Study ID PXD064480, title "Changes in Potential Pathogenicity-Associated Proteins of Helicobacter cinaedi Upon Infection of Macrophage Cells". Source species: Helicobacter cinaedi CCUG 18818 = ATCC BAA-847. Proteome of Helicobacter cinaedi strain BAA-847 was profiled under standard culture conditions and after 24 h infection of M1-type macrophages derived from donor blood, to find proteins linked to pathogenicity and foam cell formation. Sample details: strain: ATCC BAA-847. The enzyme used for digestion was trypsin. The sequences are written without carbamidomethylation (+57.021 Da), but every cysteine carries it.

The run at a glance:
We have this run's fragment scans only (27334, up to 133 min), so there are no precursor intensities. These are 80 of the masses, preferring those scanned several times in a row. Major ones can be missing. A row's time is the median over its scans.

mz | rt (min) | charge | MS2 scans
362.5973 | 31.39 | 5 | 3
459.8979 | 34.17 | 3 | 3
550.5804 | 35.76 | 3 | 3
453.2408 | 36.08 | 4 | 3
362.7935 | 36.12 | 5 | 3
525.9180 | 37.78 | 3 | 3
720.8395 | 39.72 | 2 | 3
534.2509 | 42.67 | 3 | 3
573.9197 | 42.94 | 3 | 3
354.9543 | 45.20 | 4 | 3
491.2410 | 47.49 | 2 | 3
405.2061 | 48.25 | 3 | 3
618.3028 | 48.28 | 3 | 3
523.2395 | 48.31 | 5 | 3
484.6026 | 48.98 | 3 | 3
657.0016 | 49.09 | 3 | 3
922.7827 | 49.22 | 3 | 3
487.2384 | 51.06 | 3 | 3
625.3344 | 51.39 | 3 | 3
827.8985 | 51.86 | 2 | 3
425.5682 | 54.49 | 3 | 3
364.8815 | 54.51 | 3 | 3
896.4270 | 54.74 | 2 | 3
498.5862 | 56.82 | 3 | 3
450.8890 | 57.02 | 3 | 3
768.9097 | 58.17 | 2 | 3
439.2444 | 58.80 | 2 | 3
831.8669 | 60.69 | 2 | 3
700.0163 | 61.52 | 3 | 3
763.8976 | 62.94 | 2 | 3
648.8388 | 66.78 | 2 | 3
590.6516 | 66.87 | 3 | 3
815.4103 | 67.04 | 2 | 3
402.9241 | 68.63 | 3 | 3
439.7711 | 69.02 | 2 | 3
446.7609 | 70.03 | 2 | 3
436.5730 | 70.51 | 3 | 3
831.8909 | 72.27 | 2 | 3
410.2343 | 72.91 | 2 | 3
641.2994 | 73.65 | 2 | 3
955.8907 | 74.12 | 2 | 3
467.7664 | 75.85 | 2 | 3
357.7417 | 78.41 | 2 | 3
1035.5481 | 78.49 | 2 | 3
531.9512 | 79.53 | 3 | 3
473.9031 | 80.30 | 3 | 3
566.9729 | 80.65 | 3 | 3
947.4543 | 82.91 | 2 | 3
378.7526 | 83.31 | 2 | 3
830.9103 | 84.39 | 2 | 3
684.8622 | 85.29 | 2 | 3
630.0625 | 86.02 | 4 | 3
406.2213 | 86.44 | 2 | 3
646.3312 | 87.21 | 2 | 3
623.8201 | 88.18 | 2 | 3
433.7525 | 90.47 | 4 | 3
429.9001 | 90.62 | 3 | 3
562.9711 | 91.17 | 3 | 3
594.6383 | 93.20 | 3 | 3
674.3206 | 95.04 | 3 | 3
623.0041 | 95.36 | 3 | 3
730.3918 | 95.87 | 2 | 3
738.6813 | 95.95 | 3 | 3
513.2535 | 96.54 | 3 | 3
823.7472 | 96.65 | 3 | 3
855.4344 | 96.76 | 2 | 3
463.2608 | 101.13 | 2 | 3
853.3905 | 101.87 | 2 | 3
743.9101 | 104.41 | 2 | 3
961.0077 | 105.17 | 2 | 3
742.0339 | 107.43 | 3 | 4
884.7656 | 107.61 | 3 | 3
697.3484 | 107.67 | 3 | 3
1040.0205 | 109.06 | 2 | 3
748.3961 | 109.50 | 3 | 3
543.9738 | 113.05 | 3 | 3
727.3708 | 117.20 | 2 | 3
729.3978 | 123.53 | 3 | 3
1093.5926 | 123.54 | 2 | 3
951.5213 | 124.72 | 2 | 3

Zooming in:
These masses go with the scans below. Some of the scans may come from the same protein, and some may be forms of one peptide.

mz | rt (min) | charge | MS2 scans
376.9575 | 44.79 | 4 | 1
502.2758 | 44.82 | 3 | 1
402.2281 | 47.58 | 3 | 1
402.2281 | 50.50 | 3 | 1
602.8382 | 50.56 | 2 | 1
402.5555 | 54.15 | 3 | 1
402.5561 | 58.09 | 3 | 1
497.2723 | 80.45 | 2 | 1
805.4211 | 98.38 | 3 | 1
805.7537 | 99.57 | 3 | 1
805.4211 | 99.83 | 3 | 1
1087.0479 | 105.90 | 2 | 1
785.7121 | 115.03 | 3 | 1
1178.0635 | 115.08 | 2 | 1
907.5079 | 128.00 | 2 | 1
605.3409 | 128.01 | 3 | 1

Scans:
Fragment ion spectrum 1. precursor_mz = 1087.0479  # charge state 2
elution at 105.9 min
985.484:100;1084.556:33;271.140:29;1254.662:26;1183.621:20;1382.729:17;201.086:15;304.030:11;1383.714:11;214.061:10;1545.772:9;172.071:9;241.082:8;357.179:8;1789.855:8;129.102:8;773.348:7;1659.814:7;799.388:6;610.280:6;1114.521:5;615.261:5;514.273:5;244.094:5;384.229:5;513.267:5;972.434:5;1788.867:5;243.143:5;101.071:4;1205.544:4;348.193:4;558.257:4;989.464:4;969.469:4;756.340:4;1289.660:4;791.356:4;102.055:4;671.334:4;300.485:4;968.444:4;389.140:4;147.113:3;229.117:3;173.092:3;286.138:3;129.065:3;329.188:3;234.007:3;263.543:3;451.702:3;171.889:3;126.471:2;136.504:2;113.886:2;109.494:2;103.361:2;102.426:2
Proposed peptide: NGVIENYQAVVPSTWNAGPR at M+1
Assignment confidence: 99%
Also possible: none
From: Membrane-bound hydrogenase 1 large subunit (hyaB, A0AAI8QGT9)
Fragment matches: 329.188 is y3 +GPR | 514.273 is y5 +NA | 985.484 is y9 | 1084.556 is y10 +V | 1183.621 is y11 +V | 1254.662 is y12 +A | 1382.729 is y13 +Q | 1545.772 is y14 +Y | 1659.814 is y15 +N | 1788.867 is y16 +E | 172.071 is b2 +NG | 271.140 is b3 +V | 384.229 is b4 +I | 513.267 is b5 +E | 989.464 is b9 | 968.444 is y9-NH3 | 610.280 is b6-NH3 | 773.348 is b7-NH3 | 972.434 is b9-NH3 | 243.143 is a3 | 129.065 is internal AG | 244.094 is internal EN | 286.138 is internal PST | 357.179 is internal IEN | 101.071 is immonium Q | 102.055 is immonium E | 1789.855 is y16 isotope

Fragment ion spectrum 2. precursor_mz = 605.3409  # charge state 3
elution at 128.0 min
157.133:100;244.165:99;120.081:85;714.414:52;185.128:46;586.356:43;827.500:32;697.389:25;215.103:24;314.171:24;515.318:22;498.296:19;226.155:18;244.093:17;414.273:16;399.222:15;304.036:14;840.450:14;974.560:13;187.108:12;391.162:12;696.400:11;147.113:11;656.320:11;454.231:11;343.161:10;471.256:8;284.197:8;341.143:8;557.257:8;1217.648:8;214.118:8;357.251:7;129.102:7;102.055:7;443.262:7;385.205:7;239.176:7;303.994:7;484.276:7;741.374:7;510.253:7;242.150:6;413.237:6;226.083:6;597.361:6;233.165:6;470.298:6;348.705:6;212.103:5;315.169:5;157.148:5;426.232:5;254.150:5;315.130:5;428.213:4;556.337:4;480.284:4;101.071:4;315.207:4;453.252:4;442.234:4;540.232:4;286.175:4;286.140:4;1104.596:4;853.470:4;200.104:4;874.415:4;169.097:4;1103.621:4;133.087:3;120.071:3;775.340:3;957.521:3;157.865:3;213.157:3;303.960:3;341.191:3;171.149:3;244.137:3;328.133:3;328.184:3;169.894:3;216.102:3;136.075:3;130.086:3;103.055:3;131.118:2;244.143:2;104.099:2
Proposed peptide: AIVDVVNEFLQATGLPK
Assignment confidence: 99%
Also possible: none
From: Membrane-bound hydrogenase 1 large subunit (hyaB, A0AAI8QGT9)
Fragment matches: 147.113 is y1 +K | 244.165 is y2 +P | 357.251 is y3 +L | 414.273 is y4 +G | 515.318 is y5 +T | 586.356 is y6 +A | 714.414 is y7 +Q | 827.500 is y8 +L | 974.560 is y9 +F | 1103.621 is y10 +E | 1217.648 is y11 +N | 185.128 is b2 +AI | 284.197 is b3 +V | 399.222 is b4 +D | 498.296 is b5 +V | 597.361 is b6 +V | 840.450 is b8 +NE | 129.102 is y1-H2O | 130.086 is y1-NH3 | 226.155 is y2-H2O | 696.400 is y7-H2O | 697.389 is y7-NH3 | 348.705 is y7-H2O^2+ | 480.284 is b5-H2O | 157.133 is a2 | 470.298 is a5 | 187.108 is internal VD-CO | 200.104 is internal QA | 214.118 is internal VN | 215.103 is internal VD | 226.083 is internal NE-H2O | 242.150 is internal LQ | 244.093 is internal NE | 314.171 is internal VDV | 328.184 is internal IVD | 343.161 is internal VNE | 391.162 is internal NEF | 413.237 is internal VDVV | 428.213 is internal DVVN | 101.071 is immonium Q | 102.055 is immonium E | 120.081 is immonium F

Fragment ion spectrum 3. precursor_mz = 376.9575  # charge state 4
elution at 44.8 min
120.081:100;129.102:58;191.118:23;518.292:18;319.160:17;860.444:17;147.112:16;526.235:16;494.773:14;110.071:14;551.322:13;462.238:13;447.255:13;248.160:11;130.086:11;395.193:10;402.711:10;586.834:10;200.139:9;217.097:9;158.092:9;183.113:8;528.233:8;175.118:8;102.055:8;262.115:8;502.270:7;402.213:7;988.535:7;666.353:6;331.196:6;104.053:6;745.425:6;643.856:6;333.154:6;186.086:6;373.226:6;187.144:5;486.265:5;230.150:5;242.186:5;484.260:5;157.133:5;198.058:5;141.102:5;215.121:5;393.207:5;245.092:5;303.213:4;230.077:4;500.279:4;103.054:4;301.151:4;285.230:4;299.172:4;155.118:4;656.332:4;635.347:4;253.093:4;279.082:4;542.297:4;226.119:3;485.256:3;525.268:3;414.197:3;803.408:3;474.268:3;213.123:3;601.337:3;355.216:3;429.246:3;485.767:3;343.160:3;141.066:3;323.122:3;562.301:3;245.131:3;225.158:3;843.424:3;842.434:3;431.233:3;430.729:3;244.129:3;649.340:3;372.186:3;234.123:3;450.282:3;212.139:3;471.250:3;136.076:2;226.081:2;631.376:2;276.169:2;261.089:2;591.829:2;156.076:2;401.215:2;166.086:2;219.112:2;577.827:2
Proposed peptide: AFNALKDNIAKGDK
Assignment confidence: 99%
Also possible: none
From: Membrane-bound hydrogenase 1 large subunit (hyaB, A0AAI8QGT9)
Fragment matches: 147.112 is y1 +K | 319.160 is y3 +GD | 447.255 is y4 +K | 518.292 is y5 +A | 631.376 is y6 +I | 745.425 is y7 +N | 860.444 is y8 +D | 430.729 is y8^2+ | 988.535 is y9 +K | 494.773 is y9^2+ | 586.834 is y11^2+ +AL | 643.856 is y12^2+ +N | 219.112 is b2 +AF | 333.154 is b3 +N | 129.102 is y1-H2O | 130.086 is y1-NH3 | 244.129 is y2-H2O | 301.151 is y3-H2O | 429.246 is y4-H2O | 500.279 is y5-H2O | 842.434 is y8-H2O | 843.424 is y8-NH3 | 485.767 is y9-H2O^2+ | 486.265 is y9-NH3^2+ | 577.827 is y11-H2O^2+ | 635.347 is y12-NH3^2+ | 372.186 is b7-NH3^2+ | 485.256 is b9-H2O^2+ | 191.118 is a2 | 158.092 is internal NA-CO | 186.086 is internal NA | 200.139 is internal AK | 230.077 is internal DN | 234.123 is internal FN-CO | 262.115 is internal FN | 299.172 is internal NAL | 343.160 is internal DNI | 414.197 is internal DNIA | 120.081 is immonium F | 431.233 is y8^2+ isotope
Likely also present: KLMEVM[Oxidation]MTK (3+, m/z 376.19): 242.186 is b2 | 248.160 is y2 | 373.226 is b3 | 502.270 is b4 | 526.235 is y4 | 601.337 is b5

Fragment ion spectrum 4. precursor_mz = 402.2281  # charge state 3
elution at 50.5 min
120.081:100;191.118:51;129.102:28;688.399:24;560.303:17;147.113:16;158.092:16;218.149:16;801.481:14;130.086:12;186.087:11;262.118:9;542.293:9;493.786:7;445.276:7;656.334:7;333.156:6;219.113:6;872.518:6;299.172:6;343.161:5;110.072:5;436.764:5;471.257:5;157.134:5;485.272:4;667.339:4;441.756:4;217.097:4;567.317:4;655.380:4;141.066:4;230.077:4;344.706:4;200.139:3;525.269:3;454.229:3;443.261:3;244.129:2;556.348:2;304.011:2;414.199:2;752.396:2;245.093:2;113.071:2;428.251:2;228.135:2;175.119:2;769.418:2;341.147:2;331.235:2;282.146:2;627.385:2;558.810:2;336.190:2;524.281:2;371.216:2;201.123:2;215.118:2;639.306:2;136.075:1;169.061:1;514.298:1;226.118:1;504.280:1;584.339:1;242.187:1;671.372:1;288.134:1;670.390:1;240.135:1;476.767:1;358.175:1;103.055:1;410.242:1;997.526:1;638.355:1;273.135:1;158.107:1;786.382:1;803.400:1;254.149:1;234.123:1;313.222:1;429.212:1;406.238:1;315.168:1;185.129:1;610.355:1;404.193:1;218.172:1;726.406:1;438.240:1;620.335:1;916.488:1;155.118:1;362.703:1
Relative to scan 3, the neutral mass is about 300.14 Da lighter. Recurring here: that scan's b2, b3 and y1. Moved by the same mass: scan 3's y5 to 218.149 (y2 here), y6 to 331.235 (y3 here), y7 to 445.276 (y4 here), y8 to 560.303 (y5 here), y9 to 688.399 (y6 here).
Proposed peptide: AFNALKDNIAK
Assignment confidence: 99%
Also possible: none
From: Membrane-bound hydrogenase 1 large subunit (hyaB, A0AAI8QGT9)
Fragment matches: 147.113 is y1 +K | 218.149 is y2 +A | 331.235 is y3 +I | 445.276 is y4 +N | 560.303 is y5 +D | 688.399 is y6 +K | 344.706 is y6^2+ | 801.481 is y7 +L | 872.518 is y8 +A | 436.764 is y8^2+ | 493.786 is y9^2+ +N | 567.317 is y10^2+ +F | 219.113 is b2 +AF | 333.156 is b3 +N | 404.193 is b4 +A | 129.102 is y1-H2O | 130.086 is y1-NH3 | 200.139 is y2-H2O | 201.123 is y2-NH3 | 313.222 is y3-H2O | 428.251 is y4-NH3 | 542.293 is y5-H2O | 670.390 is y6-H2O | 671.372 is y6-NH3 | 336.190 is y6-NH3^2+ | 485.272 is y9-NH3^2+ | 558.810 is y10-NH3^2+ | 429.212 is b8-NH3^2+ | 191.118 is a2 | 157.134 is internal AL-CO | 158.092 is internal NA-CO | 185.129 is internal AL | 186.087 is internal NA | 228.135 is internal NI | 230.077 is internal DN | 234.123 is internal FN-CO | 242.187 is internal LK | 244.129 is internal KD | 262.118 is internal FN | 299.172 is internal NAL | 343.161 is internal DNI | 414.199 is internal DNIA | 471.257 is internal LKDN | 120.081 is immonium F

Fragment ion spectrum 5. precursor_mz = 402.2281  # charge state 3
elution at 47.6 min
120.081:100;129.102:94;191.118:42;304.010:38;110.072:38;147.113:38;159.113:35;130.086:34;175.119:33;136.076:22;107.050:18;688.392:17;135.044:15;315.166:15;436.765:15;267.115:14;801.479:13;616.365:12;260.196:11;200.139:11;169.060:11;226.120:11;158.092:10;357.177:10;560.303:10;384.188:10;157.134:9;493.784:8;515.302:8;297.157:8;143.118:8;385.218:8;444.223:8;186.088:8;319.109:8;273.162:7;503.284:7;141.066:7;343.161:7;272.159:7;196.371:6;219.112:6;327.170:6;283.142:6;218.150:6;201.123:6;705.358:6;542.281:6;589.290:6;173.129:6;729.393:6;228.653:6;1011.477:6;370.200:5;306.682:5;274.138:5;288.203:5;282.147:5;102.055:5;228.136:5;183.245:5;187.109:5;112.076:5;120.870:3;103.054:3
Same precursor as scan 4, but 3 min earlier. Shared peaks include that scan's b2, y1, y2, y5, y6, y7, y8^2+ and y9^2+.
Proposed peptide: AFNALKDNIAK
Assignment confidence: 99%
Also possible: none
From: Membrane-bound hydrogenase 1 large subunit (hyaB, A0AAI8QGT9)
Fragment matches: 147.113 is y1 +K | 218.150 is y2 +A | 560.303 is y5 +DNI | 688.392 is y6 +K | 801.479 is y7 +L | 436.765 is y8^2+ +A | 493.784 is y9^2+ +N | 219.112 is b2 +AF | 129.102 is y1-H2O | 130.086 is y1-NH3 | 200.139 is y2-H2O | 201.123 is y2-NH3 | 191.118 is a2 | 343.161 is internal DNI | 120.081 is immonium F

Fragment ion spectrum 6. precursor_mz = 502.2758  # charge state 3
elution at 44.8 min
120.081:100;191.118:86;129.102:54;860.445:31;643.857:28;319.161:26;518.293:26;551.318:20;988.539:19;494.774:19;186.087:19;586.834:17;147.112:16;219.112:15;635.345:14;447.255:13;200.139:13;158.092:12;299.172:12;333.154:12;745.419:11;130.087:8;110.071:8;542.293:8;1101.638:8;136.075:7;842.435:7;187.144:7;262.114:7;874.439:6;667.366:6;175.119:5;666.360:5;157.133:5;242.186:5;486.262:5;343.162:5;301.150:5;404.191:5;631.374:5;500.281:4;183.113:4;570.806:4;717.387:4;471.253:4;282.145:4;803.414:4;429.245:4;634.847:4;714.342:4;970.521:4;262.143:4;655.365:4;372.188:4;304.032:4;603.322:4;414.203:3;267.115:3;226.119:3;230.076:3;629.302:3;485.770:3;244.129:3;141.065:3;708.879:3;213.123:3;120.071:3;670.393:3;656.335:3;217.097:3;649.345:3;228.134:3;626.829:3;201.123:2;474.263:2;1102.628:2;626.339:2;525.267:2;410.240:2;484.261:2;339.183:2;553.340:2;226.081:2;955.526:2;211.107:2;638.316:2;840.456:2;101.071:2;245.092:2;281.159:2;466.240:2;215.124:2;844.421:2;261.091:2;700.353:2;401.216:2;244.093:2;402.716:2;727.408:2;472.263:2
Same neutral mass as scan 3, in a different charge state and at about the same time. Shared peaks include that scan's y5, y6, y7, y8, y9, y9^2+, y11^2+ and y12^2+.
Proposed peptide: AFNALKDNIAKGDK
Assignment confidence: 99%
Also possible: none
From: Membrane-bound hydrogenase 1 large subunit (hyaB, A0AAI8QGT9)
Fragment matches: 147.112 is y1 +K | 319.161 is y3 +GD | 447.255 is y4 +K | 518.293 is y5 +A | 631.374 is y6 +I | 745.419 is y7 +N | 860.445 is y8 +D | 988.539 is y9 +K | 494.774 is y9^2+ | 551.318 is y10^2+ +L | 586.834 is y11^2+ +A | 643.857 is y12^2+ +N | 717.387 is y13^2+ +F | 219.112 is b2 +AF | 333.154 is b3 +N | 404.191 is b4 +A | 874.439 is b8 | 129.102 is y1-H2O | 130.087 is y1-NH3 | 244.129 is y2-H2O | 301.150 is y3-H2O | 429.245 is y4-H2O | 215.124 is y4-H2O^2+ | 500.281 is y5-H2O | 727.408 is y7-H2O | 842.435 is y8-H2O | 970.521 is y9-H2O | 485.770 is y9-H2O^2+ | 486.262 is y9-NH3^2+ | 634.847 is y12-H2O^2+ | 635.345 is y12-NH3^2+ | 708.879 is y13-NH3^2+ | 372.188 is b7-NH3^2+ | 191.118 is a2 | 158.092 is internal NA-CO | 186.087 is internal NA | 200.139 is internal AK | 228.134 is internal NI | 230.076 is internal DN | 242.186 is internal LK | 299.172 is internal NAL | 343.162 is internal DNI | 471.253 is internal LKDN | 120.081 is immonium F

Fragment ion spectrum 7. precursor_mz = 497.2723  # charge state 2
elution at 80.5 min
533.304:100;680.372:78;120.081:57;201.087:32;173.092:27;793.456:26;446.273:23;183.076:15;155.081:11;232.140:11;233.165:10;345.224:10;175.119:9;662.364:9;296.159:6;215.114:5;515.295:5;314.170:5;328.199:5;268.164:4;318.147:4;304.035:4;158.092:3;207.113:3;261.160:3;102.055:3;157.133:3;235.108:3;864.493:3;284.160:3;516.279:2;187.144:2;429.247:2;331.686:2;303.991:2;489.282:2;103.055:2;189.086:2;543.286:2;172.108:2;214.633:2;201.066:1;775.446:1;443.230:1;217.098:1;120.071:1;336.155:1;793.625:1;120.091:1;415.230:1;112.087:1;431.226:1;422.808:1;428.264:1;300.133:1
Proposed peptide: EALFSTLGR
Assignment confidence: 99%
Also possible: none
From: Membrane-bound hydrogenase 1 large subunit (hyaB, A0AAI8QGT9)
Fragment matches: 175.119 is y1 +R | 232.140 is y2 +G | 345.224 is y3 +L | 446.273 is y4 +T | 533.304 is y5 +S | 680.372 is y6 +F | 793.456 is y7 +L | 864.493 is y8 +A | 201.087 is b2 +EA | 314.170 is b3 +L | 158.092 is y1-NH3 | 215.114 is y2-NH3 | 328.199 is y3-NH3 | 428.264 is y4-H2O | 429.247 is y4-NH3 | 214.633 is y4-H2O^2+ | 515.295 is y5-H2O | 516.279 is y5-NH3 | 662.364 is y6-H2O | 331.686 is y6-H2O^2+ | 775.446 is y7-H2O | 183.076 is b2-H2O | 296.159 is b3-H2O | 443.230 is b4-H2O | 102.055 is a1 | 173.092 is a2 | 189.086 is internal ST | 207.113 is internal FS-CO | 217.098 is internal FS-H2O | 233.165 is internal LF-CO | 235.108 is internal FS | 261.160 is internal LF | 318.147 is internal FST-H2O | 336.155 is internal FST | 112.087 is immonium R-NH3 | 120.081 is immonium F

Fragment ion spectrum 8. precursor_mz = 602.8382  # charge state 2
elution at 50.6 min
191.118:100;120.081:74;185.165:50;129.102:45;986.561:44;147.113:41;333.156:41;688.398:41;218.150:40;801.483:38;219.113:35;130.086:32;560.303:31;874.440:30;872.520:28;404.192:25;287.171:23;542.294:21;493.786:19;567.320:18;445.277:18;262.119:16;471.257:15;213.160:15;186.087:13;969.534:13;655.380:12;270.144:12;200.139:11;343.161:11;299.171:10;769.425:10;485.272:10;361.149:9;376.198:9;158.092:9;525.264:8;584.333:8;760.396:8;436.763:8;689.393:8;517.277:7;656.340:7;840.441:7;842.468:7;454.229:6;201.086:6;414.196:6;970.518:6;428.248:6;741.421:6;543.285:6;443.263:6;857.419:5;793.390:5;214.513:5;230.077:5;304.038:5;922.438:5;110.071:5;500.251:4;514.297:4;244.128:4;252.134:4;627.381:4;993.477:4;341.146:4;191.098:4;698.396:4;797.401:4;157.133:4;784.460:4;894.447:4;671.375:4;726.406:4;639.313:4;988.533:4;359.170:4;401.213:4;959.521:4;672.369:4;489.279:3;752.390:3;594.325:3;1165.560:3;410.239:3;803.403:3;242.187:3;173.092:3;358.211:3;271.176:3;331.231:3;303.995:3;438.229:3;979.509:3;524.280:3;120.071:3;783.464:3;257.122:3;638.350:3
The same neutral mass as scan 4, in a different charge state and at about the same time. Recurring here: that scan's y4, y5, y6, y7, y8, y8^2+, y9^2+ and y10^2+.
Proposed peptide: AFNALKDNIAK
Assignment confidence: 99%
Also possible: none
From: Membrane-bound hydrogenase 1 large subunit (hyaB, A0AAI8QGT9)
Fragment matches: 147.113 is y1 +K | 218.150 is y2 +A | 331.231 is y3 +I | 445.277 is y4 +N | 560.303 is y5 +D | 688.398 is y6 +K | 801.483 is y7 +L | 872.520 is y8 +A | 436.763 is y8^2+ | 986.561 is y9 +N | 493.786 is y9^2+ | 567.320 is y10^2+ +F | 219.113 is b2 +AF | 333.156 is b3 +N | 404.192 is b4 +A | 517.277 is b5 +L | 760.396 is b7 +KD | 874.440 is b8 +N | 129.102 is y1-H2O | 130.086 is y1-NH3 | 200.139 is y2-H2O | 428.248 is y4-NH3 | 542.294 is y5-H2O | 671.375 is y6-NH3 | 783.464 is y7-H2O | 784.460 is y7-NH3 | 485.272 is y9-NH3^2+ | 500.251 is b5-NH3 | 857.419 is b8-NH3 | 191.118 is a2 | 376.198 is a4 | 489.279 is a5 | 594.325 is prec-NH3^2+ | 158.092 is internal NA-CO | 186.087 is internal NA | 230.077 is internal DN | 242.187 is internal LK | 244.128 is internal KD | 262.119 is internal FN | 299.171 is internal NAL | 343.161 is internal DNI | 414.196 is internal DNIA | 471.257 is internal LKDN | 120.081 is immonium F

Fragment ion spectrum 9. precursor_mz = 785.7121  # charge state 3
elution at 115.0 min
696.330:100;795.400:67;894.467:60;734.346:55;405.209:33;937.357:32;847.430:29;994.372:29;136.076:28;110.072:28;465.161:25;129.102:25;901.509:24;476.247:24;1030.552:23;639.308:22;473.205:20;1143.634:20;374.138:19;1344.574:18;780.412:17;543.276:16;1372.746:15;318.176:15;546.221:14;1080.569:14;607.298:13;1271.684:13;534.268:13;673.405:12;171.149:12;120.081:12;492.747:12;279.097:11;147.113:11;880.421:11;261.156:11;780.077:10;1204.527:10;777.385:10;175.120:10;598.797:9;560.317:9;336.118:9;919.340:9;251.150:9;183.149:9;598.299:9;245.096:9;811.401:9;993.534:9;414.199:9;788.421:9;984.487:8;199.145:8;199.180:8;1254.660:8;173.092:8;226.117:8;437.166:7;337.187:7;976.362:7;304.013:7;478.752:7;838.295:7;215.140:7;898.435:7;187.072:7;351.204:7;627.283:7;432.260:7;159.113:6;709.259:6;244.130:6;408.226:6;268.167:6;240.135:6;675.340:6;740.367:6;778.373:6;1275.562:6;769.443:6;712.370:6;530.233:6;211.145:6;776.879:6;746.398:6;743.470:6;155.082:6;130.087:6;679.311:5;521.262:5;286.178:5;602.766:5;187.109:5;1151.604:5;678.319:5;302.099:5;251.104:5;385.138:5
Proposed peptide: YDGEPM[Oxidation]EVGPLASVVVGYASGNK
Assignment confidence: 99%
Also possible: none
From: Membrane-bound hydrogenase 1 large subunit (hyaB, A0AAI8QGT9)
Fragment matches: 147.113 is y1 +K | 261.156 is y2 +N | 318.176 is y3 +G | 405.209 is y4 +S | 476.247 is y5 +A | 639.308 is y6 +Y | 696.330 is y7 +G | 795.400 is y8 +V | 894.467 is y9 +V | 993.534 is y10 +V | 1080.569 is y11 +S | 1151.604 is y12 +A | 279.097 is b2 +YD | 336.118 is b3 +G | 465.161 is b4 +E | 838.295 is b7 +PM[Oxidation]E | 937.357 is b8 +V | 994.372 is b9 +G | 1204.527 is b11 +PL | 1275.562 is b12 +A | 129.102 is y1-H2O | 130.087 is y1-NH3 | 244.130 is y2-NH3 | 678.319 is y7-H2O | 679.311 is y7-NH3 | 777.385 is y8-H2O | 778.373 is y8-NH3 | 919.340 is b8-H2O | 976.362 is b9-H2O | 1344.574 is b13-H2O | 251.104 is a2 | 437.166 is a4 | 155.082 is internal GP | 159.113 is internal SV-CO | 171.149 is internal VV-CO | 183.149 is internal PL-CO | 187.072 is internal GE | 187.109 is internal SV | 199.145 is internal VV | 211.145 is internal PL | 245.096 is internal PM[Oxidation] | 268.167 is internal GPL | 286.178 is internal SVV | 302.099 is internal DGE | 374.138 is internal EPM[Oxidation] | 473.205 is internal PM[Oxidation]EV | 627.283 is internal PM[Oxidation]EVGP | 136.076 is immonium Y

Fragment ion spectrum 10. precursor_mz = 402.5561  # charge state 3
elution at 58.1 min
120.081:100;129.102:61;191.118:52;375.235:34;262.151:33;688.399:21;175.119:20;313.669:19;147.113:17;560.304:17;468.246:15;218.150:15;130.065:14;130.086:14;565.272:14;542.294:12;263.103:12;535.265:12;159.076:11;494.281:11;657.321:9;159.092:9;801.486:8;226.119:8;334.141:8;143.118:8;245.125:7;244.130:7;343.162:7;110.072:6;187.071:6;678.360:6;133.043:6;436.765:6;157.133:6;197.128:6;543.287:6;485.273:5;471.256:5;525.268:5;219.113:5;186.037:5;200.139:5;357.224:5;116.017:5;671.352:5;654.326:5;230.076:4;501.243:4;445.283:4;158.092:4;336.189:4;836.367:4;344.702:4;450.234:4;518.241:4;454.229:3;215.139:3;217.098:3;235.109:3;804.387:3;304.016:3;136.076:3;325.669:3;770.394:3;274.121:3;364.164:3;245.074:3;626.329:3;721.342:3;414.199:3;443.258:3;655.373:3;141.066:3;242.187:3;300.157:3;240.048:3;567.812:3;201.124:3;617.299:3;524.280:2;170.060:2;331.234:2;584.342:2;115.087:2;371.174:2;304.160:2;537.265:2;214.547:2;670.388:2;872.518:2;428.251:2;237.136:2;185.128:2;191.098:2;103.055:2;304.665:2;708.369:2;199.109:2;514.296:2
Compared with scan 4, the neutral mass is about 0.98 Da heavier. Recurring here: that scan's y3, y4, y5, y6, y6^2+, y7, y8 and y8^2+. Moved by the same mass, divided by the ion's charge: scan 4's b3 to 334.141, y9^2+ to 494.281, y10^2+ to 567.812.
Proposed peptide: AFN[Deamidated]ALKDNIAK
Assignment confidence: 99%
Also possible: none
From: Membrane-bound hydrogenase 1 large subunit (hyaB, A0AAI8QGT9)
Fragment matches: 147.113 is y1 +K | 218.150 is y2 +A | 331.234 is y3 +I | 445.283 is y4 +N | 560.304 is y5 +D | 688.399 is y6 +K | 344.702 is y6^2+ | 801.486 is y7 +L | 872.518 is y8 +A | 436.765 is y8^2+ | 494.281 is y9^2+ +N[Deamidated] | 567.812 is y10^2+ +F | 219.113 is b2 +AF | 334.141 is b3 +N[Deamidated] | 129.102 is y1-H2O | 130.086 is y1-NH3 | 200.139 is y2-H2O | 201.124 is y2-NH3 | 428.251 is y4-NH3 | 542.294 is y5-H2O | 670.388 is y6-H2O | 336.189 is y6-NH3^2+ | 485.273 is y9-H2O^2+ | 191.118 is a2 | 300.157 is internal N[Deamidated]AL | 343.162 is internal DNI | 414.199 is internal DNIA | 471.256 is internal LKDN | 120.081 is immonium F

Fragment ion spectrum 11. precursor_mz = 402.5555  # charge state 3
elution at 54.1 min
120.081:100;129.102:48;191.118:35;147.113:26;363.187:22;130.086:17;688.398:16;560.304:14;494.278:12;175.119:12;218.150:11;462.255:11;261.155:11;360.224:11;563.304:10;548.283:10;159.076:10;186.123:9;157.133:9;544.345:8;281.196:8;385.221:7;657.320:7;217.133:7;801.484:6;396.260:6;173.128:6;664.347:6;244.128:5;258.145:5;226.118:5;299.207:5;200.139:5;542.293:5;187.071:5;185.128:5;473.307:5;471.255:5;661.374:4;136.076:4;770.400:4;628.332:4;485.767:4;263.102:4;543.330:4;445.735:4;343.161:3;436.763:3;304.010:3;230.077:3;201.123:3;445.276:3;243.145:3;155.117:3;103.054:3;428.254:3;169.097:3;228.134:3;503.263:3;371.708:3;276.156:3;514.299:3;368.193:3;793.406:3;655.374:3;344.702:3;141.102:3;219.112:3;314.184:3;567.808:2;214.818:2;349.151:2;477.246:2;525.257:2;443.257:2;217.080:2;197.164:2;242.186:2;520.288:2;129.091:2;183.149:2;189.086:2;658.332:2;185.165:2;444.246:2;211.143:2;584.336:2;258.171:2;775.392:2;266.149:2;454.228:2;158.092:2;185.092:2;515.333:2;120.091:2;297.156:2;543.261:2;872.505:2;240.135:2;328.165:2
Same precursor as scan 10, but 4 min earlier. The peaks in common include scan 10's y4, y5, y6, y6^2+, y7, y8^2+, y9^2+ and y10^2+.
Proposed peptide: AFN[Deamidated]ALKDNIAK
Assignment confidence: 99%
Also possible: none
From: Membrane-bound hydrogenase 1 large subunit (hyaB, A0AAI8QGT9)
Fragment matches: 147.113 is y1 +K | 218.150 is y2 +A | 445.276 is y4 +NI | 560.304 is y5 +D | 688.398 is y6 +K | 344.702 is y6^2+ | 801.484 is y7 +L | 436.763 is y8^2+ +A | 494.278 is y9^2+ +N[Deamidated] | 567.808 is y10^2+ +F | 219.112 is b2 +AF | 129.102 is y1-H2O | 130.086 is y1-NH3 | 200.139 is y2-H2O | 201.123 is y2-NH3 | 428.254 is y4-NH3 | 542.293 is y5-H2O | 485.767 is y9-NH3^2+ | 191.118 is a2 | 157.133 is internal AL-CO | 159.076 is internal N[Deamidated]A-CO | 185.128 is internal AL | 187.071 is internal N[Deamidated]A | 228.134 is internal NI | 230.077 is internal DN | 242.186 is internal LK | 244.128 is internal KD | 263.102 is internal FN[Deamidated] | 343.161 is internal DNI | 471.255 is internal LKDN | 120.081 is immonium F

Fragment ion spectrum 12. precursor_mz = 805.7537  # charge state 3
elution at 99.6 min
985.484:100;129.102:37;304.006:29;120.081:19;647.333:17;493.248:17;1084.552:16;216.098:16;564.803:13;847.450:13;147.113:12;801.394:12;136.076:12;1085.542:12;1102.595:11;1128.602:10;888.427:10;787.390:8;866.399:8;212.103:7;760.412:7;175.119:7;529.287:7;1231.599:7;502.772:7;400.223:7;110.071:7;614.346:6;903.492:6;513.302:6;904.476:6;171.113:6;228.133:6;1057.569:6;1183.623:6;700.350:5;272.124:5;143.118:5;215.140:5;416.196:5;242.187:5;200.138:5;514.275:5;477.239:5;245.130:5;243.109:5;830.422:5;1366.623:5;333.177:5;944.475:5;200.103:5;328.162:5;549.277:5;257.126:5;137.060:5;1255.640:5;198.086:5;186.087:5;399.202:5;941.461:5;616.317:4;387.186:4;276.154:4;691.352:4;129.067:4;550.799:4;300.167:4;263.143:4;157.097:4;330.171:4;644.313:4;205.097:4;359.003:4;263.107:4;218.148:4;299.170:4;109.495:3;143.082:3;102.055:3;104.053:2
Proposed peptide: IKN[Deamidated]GVIENYQAVVPSTWNAGPR at M+1
Assignment confidence: 90%
Also possible: none
From: Membrane-bound hydrogenase 1 large subunit (hyaB, A0AAI8QGT9)
Fragment matches: 175.119 is y1 +R | 400.223 is y4 +AGP | 514.275 is y5 +N | 700.350 is y6 +W | 801.394 is y7 +T | 888.427 is y8 +S | 985.484 is y9 +P | 493.248 is y9^2+ | 1084.552 is y10 +V | 1183.623 is y11 +V | 830.422 is y15^2+ | 242.187 is b2 +IK | 513.302 is b5 +N[Deamidated]GV | 616.317 is b11^2+ | 243.109 is internal NAG | 272.124 is internal N[Deamidated]GV | 299.170 is internal QAV | 102.055 is immonium E | 136.076 is immonium Y

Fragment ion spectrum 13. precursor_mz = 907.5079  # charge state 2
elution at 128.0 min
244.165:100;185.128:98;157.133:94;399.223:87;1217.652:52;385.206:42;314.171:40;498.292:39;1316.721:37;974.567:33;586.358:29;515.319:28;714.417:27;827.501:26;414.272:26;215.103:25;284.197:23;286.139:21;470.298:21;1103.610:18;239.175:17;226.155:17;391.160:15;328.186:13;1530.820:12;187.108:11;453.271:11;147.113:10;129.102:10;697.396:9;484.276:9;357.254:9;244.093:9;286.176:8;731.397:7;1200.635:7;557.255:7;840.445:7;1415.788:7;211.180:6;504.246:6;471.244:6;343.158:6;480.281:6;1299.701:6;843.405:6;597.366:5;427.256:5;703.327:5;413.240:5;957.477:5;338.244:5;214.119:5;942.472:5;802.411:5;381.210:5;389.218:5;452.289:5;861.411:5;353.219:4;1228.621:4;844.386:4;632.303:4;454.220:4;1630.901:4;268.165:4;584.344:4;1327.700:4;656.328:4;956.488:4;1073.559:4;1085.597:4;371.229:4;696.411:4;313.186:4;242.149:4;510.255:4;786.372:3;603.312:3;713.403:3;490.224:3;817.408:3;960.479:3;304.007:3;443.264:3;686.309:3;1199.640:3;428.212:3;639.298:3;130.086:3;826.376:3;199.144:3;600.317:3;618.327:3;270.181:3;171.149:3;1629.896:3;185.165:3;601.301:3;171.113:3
Same neutral mass as scan 2, at another charge and at about the same time. The peaks in common include that scan's y4, y5, y6, y7, y8, y9, y10 and y11.
Proposed peptide: AIVDVVNEFLQATGLPK
Assignment confidence: 99%
Also possible: none
From: Membrane-bound hydrogenase 1 large subunit (hyaB, A0AAI8QGT9)
Fragment matches: 147.113 is y1 +K | 244.165 is y2 +P | 357.254 is y3 +L | 414.272 is y4 +G | 515.319 is y5 +T | 586.358 is y6 +A | 714.417 is y7 +Q | 827.501 is y8 +L | 974.567 is y9 +F | 1103.610 is y10 +E | 1217.652 is y11 +N | 1316.721 is y12 +V | 1415.788 is y13 +V | 1530.820 is y14 +D | 1629.896 is y15 +V | 185.128 is b2 +AI | 284.197 is b3 +V | 399.223 is b4 +D | 498.292 is b5 +V | 597.366 is b6 +V | 840.445 is b8 +NE | 1299.701 is b12 | 129.102 is y1-H2O | 130.086 is y1-NH3 | 226.155 is y2-H2O | 696.411 is y7-H2O | 697.396 is y7-NH3 | 1085.597 is y10-H2O | 1199.640 is y11-H2O | 1200.635 is y11-NH3 | 381.210 is b4-H2O | 480.281 is b5-H2O | 157.133 is a2 | 371.229 is a4 | 470.298 is a5 | 171.113 is internal GL | 171.149 is internal VV-CO | 187.108 is internal VD-CO | 199.144 is internal VV | 214.119 is internal VN | 215.103 is internal VD | 242.149 is internal LQ | 244.093 is internal NE | 268.165 is internal GLP | 313.186 is internal VVN | 314.171 is internal VDV | 328.186 is internal IVD | 389.218 is internal FLQ | 391.160 is internal NEF | 413.240 is internal VDVV | 427.256 is internal IVDV | 428.212 is internal DVVN | 504.246 is internal NEFL | 1630.901 is y15 isotope

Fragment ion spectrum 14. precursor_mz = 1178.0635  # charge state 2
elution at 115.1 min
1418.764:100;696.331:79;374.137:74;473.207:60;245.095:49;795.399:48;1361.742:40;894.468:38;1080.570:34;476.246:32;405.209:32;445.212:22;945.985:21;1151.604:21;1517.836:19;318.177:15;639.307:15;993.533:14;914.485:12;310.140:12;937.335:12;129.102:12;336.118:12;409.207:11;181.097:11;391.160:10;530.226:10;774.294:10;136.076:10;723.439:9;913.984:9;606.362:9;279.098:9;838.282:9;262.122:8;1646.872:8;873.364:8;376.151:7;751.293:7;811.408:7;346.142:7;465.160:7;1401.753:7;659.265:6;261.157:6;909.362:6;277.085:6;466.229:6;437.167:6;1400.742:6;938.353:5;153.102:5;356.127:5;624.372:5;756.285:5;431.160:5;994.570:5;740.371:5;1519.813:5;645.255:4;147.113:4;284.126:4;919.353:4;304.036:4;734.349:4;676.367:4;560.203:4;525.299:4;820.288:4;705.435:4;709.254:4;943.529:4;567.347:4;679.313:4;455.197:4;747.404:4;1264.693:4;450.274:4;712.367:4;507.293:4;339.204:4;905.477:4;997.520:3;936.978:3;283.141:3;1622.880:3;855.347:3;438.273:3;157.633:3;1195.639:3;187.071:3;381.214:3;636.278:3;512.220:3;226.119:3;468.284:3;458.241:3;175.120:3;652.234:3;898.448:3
Same neutral mass as scan 9, at another charge and at about the same time. The peaks in common include scan 9's y5, y6, y7, y8, y9, y10, y11 and y12.
Proposed peptide: YDGEPM[Oxidation]EVGPLASVVVGYASGNK
Assignment confidence: 99%
Also possible: none
From: Membrane-bound hydrogenase 1 large subunit (hyaB, A0AAI8QGT9)
Fragment matches: 147.113 is y1 +K | 261.157 is y2 +N | 318.177 is y3 +G | 405.209 is y4 +S | 476.246 is y5 +A | 639.307 is y6 +Y | 696.331 is y7 +G | 795.399 is y8 +V | 894.468 is y9 +V | 993.533 is y10 +V | 1080.570 is y11 +S | 1151.604 is y12 +A | 1264.693 is y13 +L | 1361.742 is y14 +P | 1418.764 is y15 +G | 1517.836 is y16 +V | 1646.872 is y17 +E | 945.985 is y19^2+ +PM[Oxidation] | 279.098 is b2 +YD | 336.118 is b3 +G | 465.160 is b4 +E | 709.254 is b6 +PM[Oxidation] | 129.102 is y1-H2O | 458.241 is y5-H2O | 1400.742 is y15-H2O | 913.984 is y19-CH4SO^2+ | 936.978 is y19-H2O^2+ | 645.255 is b6-CH4SO | 774.294 is b7-CH4SO | 820.288 is b7-H2O | 873.364 is b8-CH4SO | 919.353 is b8-H2O | 437.167 is a4 | 187.071 is internal GE | 245.095 is internal PM[Oxidation] | 277.085 is internal M[Oxidation]E | 284.126 is internal GEP | 339.204 is internal GPLA | 356.127 is internal EPM[Oxidation]-H2O | 374.137 is internal EPM[Oxidation] | 376.151 is internal M[Oxidation]EV | 431.160 is internal GEPM[Oxidation] | 468.284 is internal PLASV | 473.207 is internal PM[Oxidation]EV | 530.226 is internal PM[Oxidation]EVG | 567.347 is internal PLASVV | 136.076 is immonium Y | 914.485 is y19-CH4SO^2+ isotope | 1401.753 is y15-H2O isotope

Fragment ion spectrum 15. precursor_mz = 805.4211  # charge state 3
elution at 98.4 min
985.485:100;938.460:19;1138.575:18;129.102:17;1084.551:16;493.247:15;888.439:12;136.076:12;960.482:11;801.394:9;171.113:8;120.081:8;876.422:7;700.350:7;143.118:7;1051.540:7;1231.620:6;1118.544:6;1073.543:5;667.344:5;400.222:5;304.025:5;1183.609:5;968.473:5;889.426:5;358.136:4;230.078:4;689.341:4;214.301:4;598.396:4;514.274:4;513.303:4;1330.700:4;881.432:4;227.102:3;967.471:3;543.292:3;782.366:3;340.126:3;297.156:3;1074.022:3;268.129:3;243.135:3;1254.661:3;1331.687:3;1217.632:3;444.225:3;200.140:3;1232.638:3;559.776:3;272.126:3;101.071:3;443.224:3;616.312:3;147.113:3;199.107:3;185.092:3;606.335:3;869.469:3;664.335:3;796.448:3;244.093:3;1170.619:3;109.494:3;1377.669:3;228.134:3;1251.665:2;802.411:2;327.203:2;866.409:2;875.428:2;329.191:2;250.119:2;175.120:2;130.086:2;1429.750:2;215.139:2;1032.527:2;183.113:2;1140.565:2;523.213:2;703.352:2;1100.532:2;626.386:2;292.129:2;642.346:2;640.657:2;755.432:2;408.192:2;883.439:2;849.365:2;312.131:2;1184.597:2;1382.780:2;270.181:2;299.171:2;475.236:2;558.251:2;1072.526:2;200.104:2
Proposed peptide: IKN[Deamidated]GVIENYQAVVPSTWNAGPR
Assignment confidence: 95%
Also possible: none
From: Membrane-bound hydrogenase 1 large subunit (hyaB, A0AAI8QGT9)
Fragment matches: 175.120 is y1 +R | 329.191 is y3 +GP | 400.222 is y4 +A | 514.274 is y5 +N | 700.350 is y6 +W | 801.394 is y7 +T | 888.439 is y8 +S | 985.485 is y9 +P | 493.247 is y9^2+ | 1084.551 is y10 +V | 1183.609 is y11 +V | 1254.661 is y12 +A | 513.303 is b5 | 626.386 is b6 +I | 755.432 is b7 +E | 869.469 is b8 +N | 1032.527 is b9 +Y | 1231.620 is b11 +QA | 616.312 is b11^2+ | 1330.700 is b12 +V | 1429.750 is b13 +V | 967.471 is y9-H2O | 968.473 is y9-NH3 | 199.107 is b4-NH3^2+ | 143.118 is internal AV-CO | 171.113 is internal AV | 185.092 is internal PS | 200.104 is internal QA | 215.139 is internal IE-CO | 243.135 is internal IE | 244.093 is internal EN | 270.181 is internal GVI | 292.129 is internal YQ | 299.171 is internal QAV | 101.071 is immonium Q | 136.076 is immonium Y

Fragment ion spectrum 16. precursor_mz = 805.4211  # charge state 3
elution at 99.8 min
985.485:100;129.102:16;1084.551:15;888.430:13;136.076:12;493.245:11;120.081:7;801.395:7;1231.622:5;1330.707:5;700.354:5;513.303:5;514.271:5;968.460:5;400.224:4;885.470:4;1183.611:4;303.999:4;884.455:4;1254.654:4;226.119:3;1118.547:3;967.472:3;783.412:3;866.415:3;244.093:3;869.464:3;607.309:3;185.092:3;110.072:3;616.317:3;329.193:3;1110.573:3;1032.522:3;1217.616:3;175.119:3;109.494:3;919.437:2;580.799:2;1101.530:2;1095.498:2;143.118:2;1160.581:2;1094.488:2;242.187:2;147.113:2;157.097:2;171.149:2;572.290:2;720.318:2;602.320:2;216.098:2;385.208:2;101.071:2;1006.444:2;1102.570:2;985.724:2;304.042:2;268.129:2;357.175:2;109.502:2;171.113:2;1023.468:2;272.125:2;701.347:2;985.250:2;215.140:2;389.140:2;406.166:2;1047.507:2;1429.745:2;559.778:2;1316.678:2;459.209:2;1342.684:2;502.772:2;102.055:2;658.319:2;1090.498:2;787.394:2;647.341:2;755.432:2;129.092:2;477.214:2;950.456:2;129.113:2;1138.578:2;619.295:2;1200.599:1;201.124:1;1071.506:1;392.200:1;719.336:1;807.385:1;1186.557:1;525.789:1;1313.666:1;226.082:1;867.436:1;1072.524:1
Same precursor as scan 15. Shared peaks include scan 15's y6, y7, y8, y9, y9^2+, y10, y11 and y12.
Proposed peptide: IKN[Deamidated]GVIENYQAVVPSTWNAGPR
Assignment confidence: 95%
Also possible: none
From: Membrane-bound hydrogenase 1 large subunit (hyaB, A0AAI8QGT9)
Fragment matches: 175.119 is y1 +R | 329.193 is y3 +GP | 400.224 is y4 +A | 514.271 is y5 +N | 700.354 is y6 +W | 801.395 is y7 +T | 888.430 is y8 +S | 985.485 is y9 +P | 493.245 is y9^2+ | 1084.551 is y10 +V | 1183.611 is y11 +V | 1254.654 is y12 +A | 242.187 is b2 +IK | 513.303 is b5 +N[Deamidated]GV | 755.432 is b7 +IE | 869.464 is b8 +N | 1032.522 is b9 +Y | 1160.581 is b10 +Q | 580.799 is b10^2+ | 1231.622 is b11 +A | 616.317 is b11^2+ | 1330.707 is b12 +V | 1429.745 is b13 +V | 392.200 is y7-H2O^2+ | 967.472 is y9-H2O | 968.460 is y9-NH3 | 572.290 is b10-NH3^2+ | 607.309 is b11-H2O^2+ | 1313.666 is b12-NH3 | 129.102 is internal GV-CO | 143.118 is internal AV-CO | 157.097 is internal GV | 171.113 is internal AV | 185.092 is internal PS | 216.098 is internal EN-CO | 226.082 is internal EN-H2O | 226.119 is internal AGP | 244.093 is internal EN | 272.125 is internal N[Deamidated]GV | 357.175 is internal IEN | 385.208 is internal N[Deamidated]GVI | 101.071 is immonium Q | 102.055 is immonium E | 129.113 is immonium R | 136.076 is immonium Y

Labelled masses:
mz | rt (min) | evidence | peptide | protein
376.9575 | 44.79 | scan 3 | AFNALKDNIAKGDK | hyaB
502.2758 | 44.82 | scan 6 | AFNALKDNIAKGDK | hyaB
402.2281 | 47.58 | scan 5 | AFNALKDNIAK | hyaB
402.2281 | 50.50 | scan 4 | AFNALKDNIAK | hyaB
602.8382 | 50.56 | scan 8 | AFNALKDNIAK | hyaB
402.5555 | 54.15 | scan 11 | AFN[Deamidated]ALKDNIAK | hyaB
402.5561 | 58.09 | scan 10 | AFN[Deamidated]ALKDNIAK | hyaB
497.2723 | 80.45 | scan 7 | EALFSTLGR | hyaB
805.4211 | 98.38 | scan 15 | IKN[Deamidated]GVIENYQAVVPSTWNAGPR | hyaB
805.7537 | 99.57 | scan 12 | IKN[Deamidated]GVIENYQAVVPSTWNAGPR at M+1 | hyaB
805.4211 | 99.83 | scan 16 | IKN[Deamidated]GVIENYQAVVPSTWNAGPR | hyaB
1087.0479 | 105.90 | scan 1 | NGVIENYQAVVPSTWNAGPR at M+1 | hyaB
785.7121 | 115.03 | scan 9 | YDGEPM[Oxidation]EVGPLASVVVGYASGNK | hyaB
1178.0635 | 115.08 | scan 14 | YDGEPM[Oxidation]EVGPLASVVVGYASGNK | hyaB
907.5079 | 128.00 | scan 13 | AIVDVVNEFLQATGLPK | hyaB
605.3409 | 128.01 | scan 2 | AIVDVVNEFLQATGLPK | hyaB

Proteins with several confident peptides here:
- Scans 1, 2, 3, 4, 5, 6, 7, 8, 9, 10, 11, 12, 13, 14, 15 and 16: 7 peptides of Membrane-bound hydrogenase 1 large subunit (hyaB, A0AAI8QGT9). These scans cover residues 378-426, 444-457 and 490-511 of its 576 residues.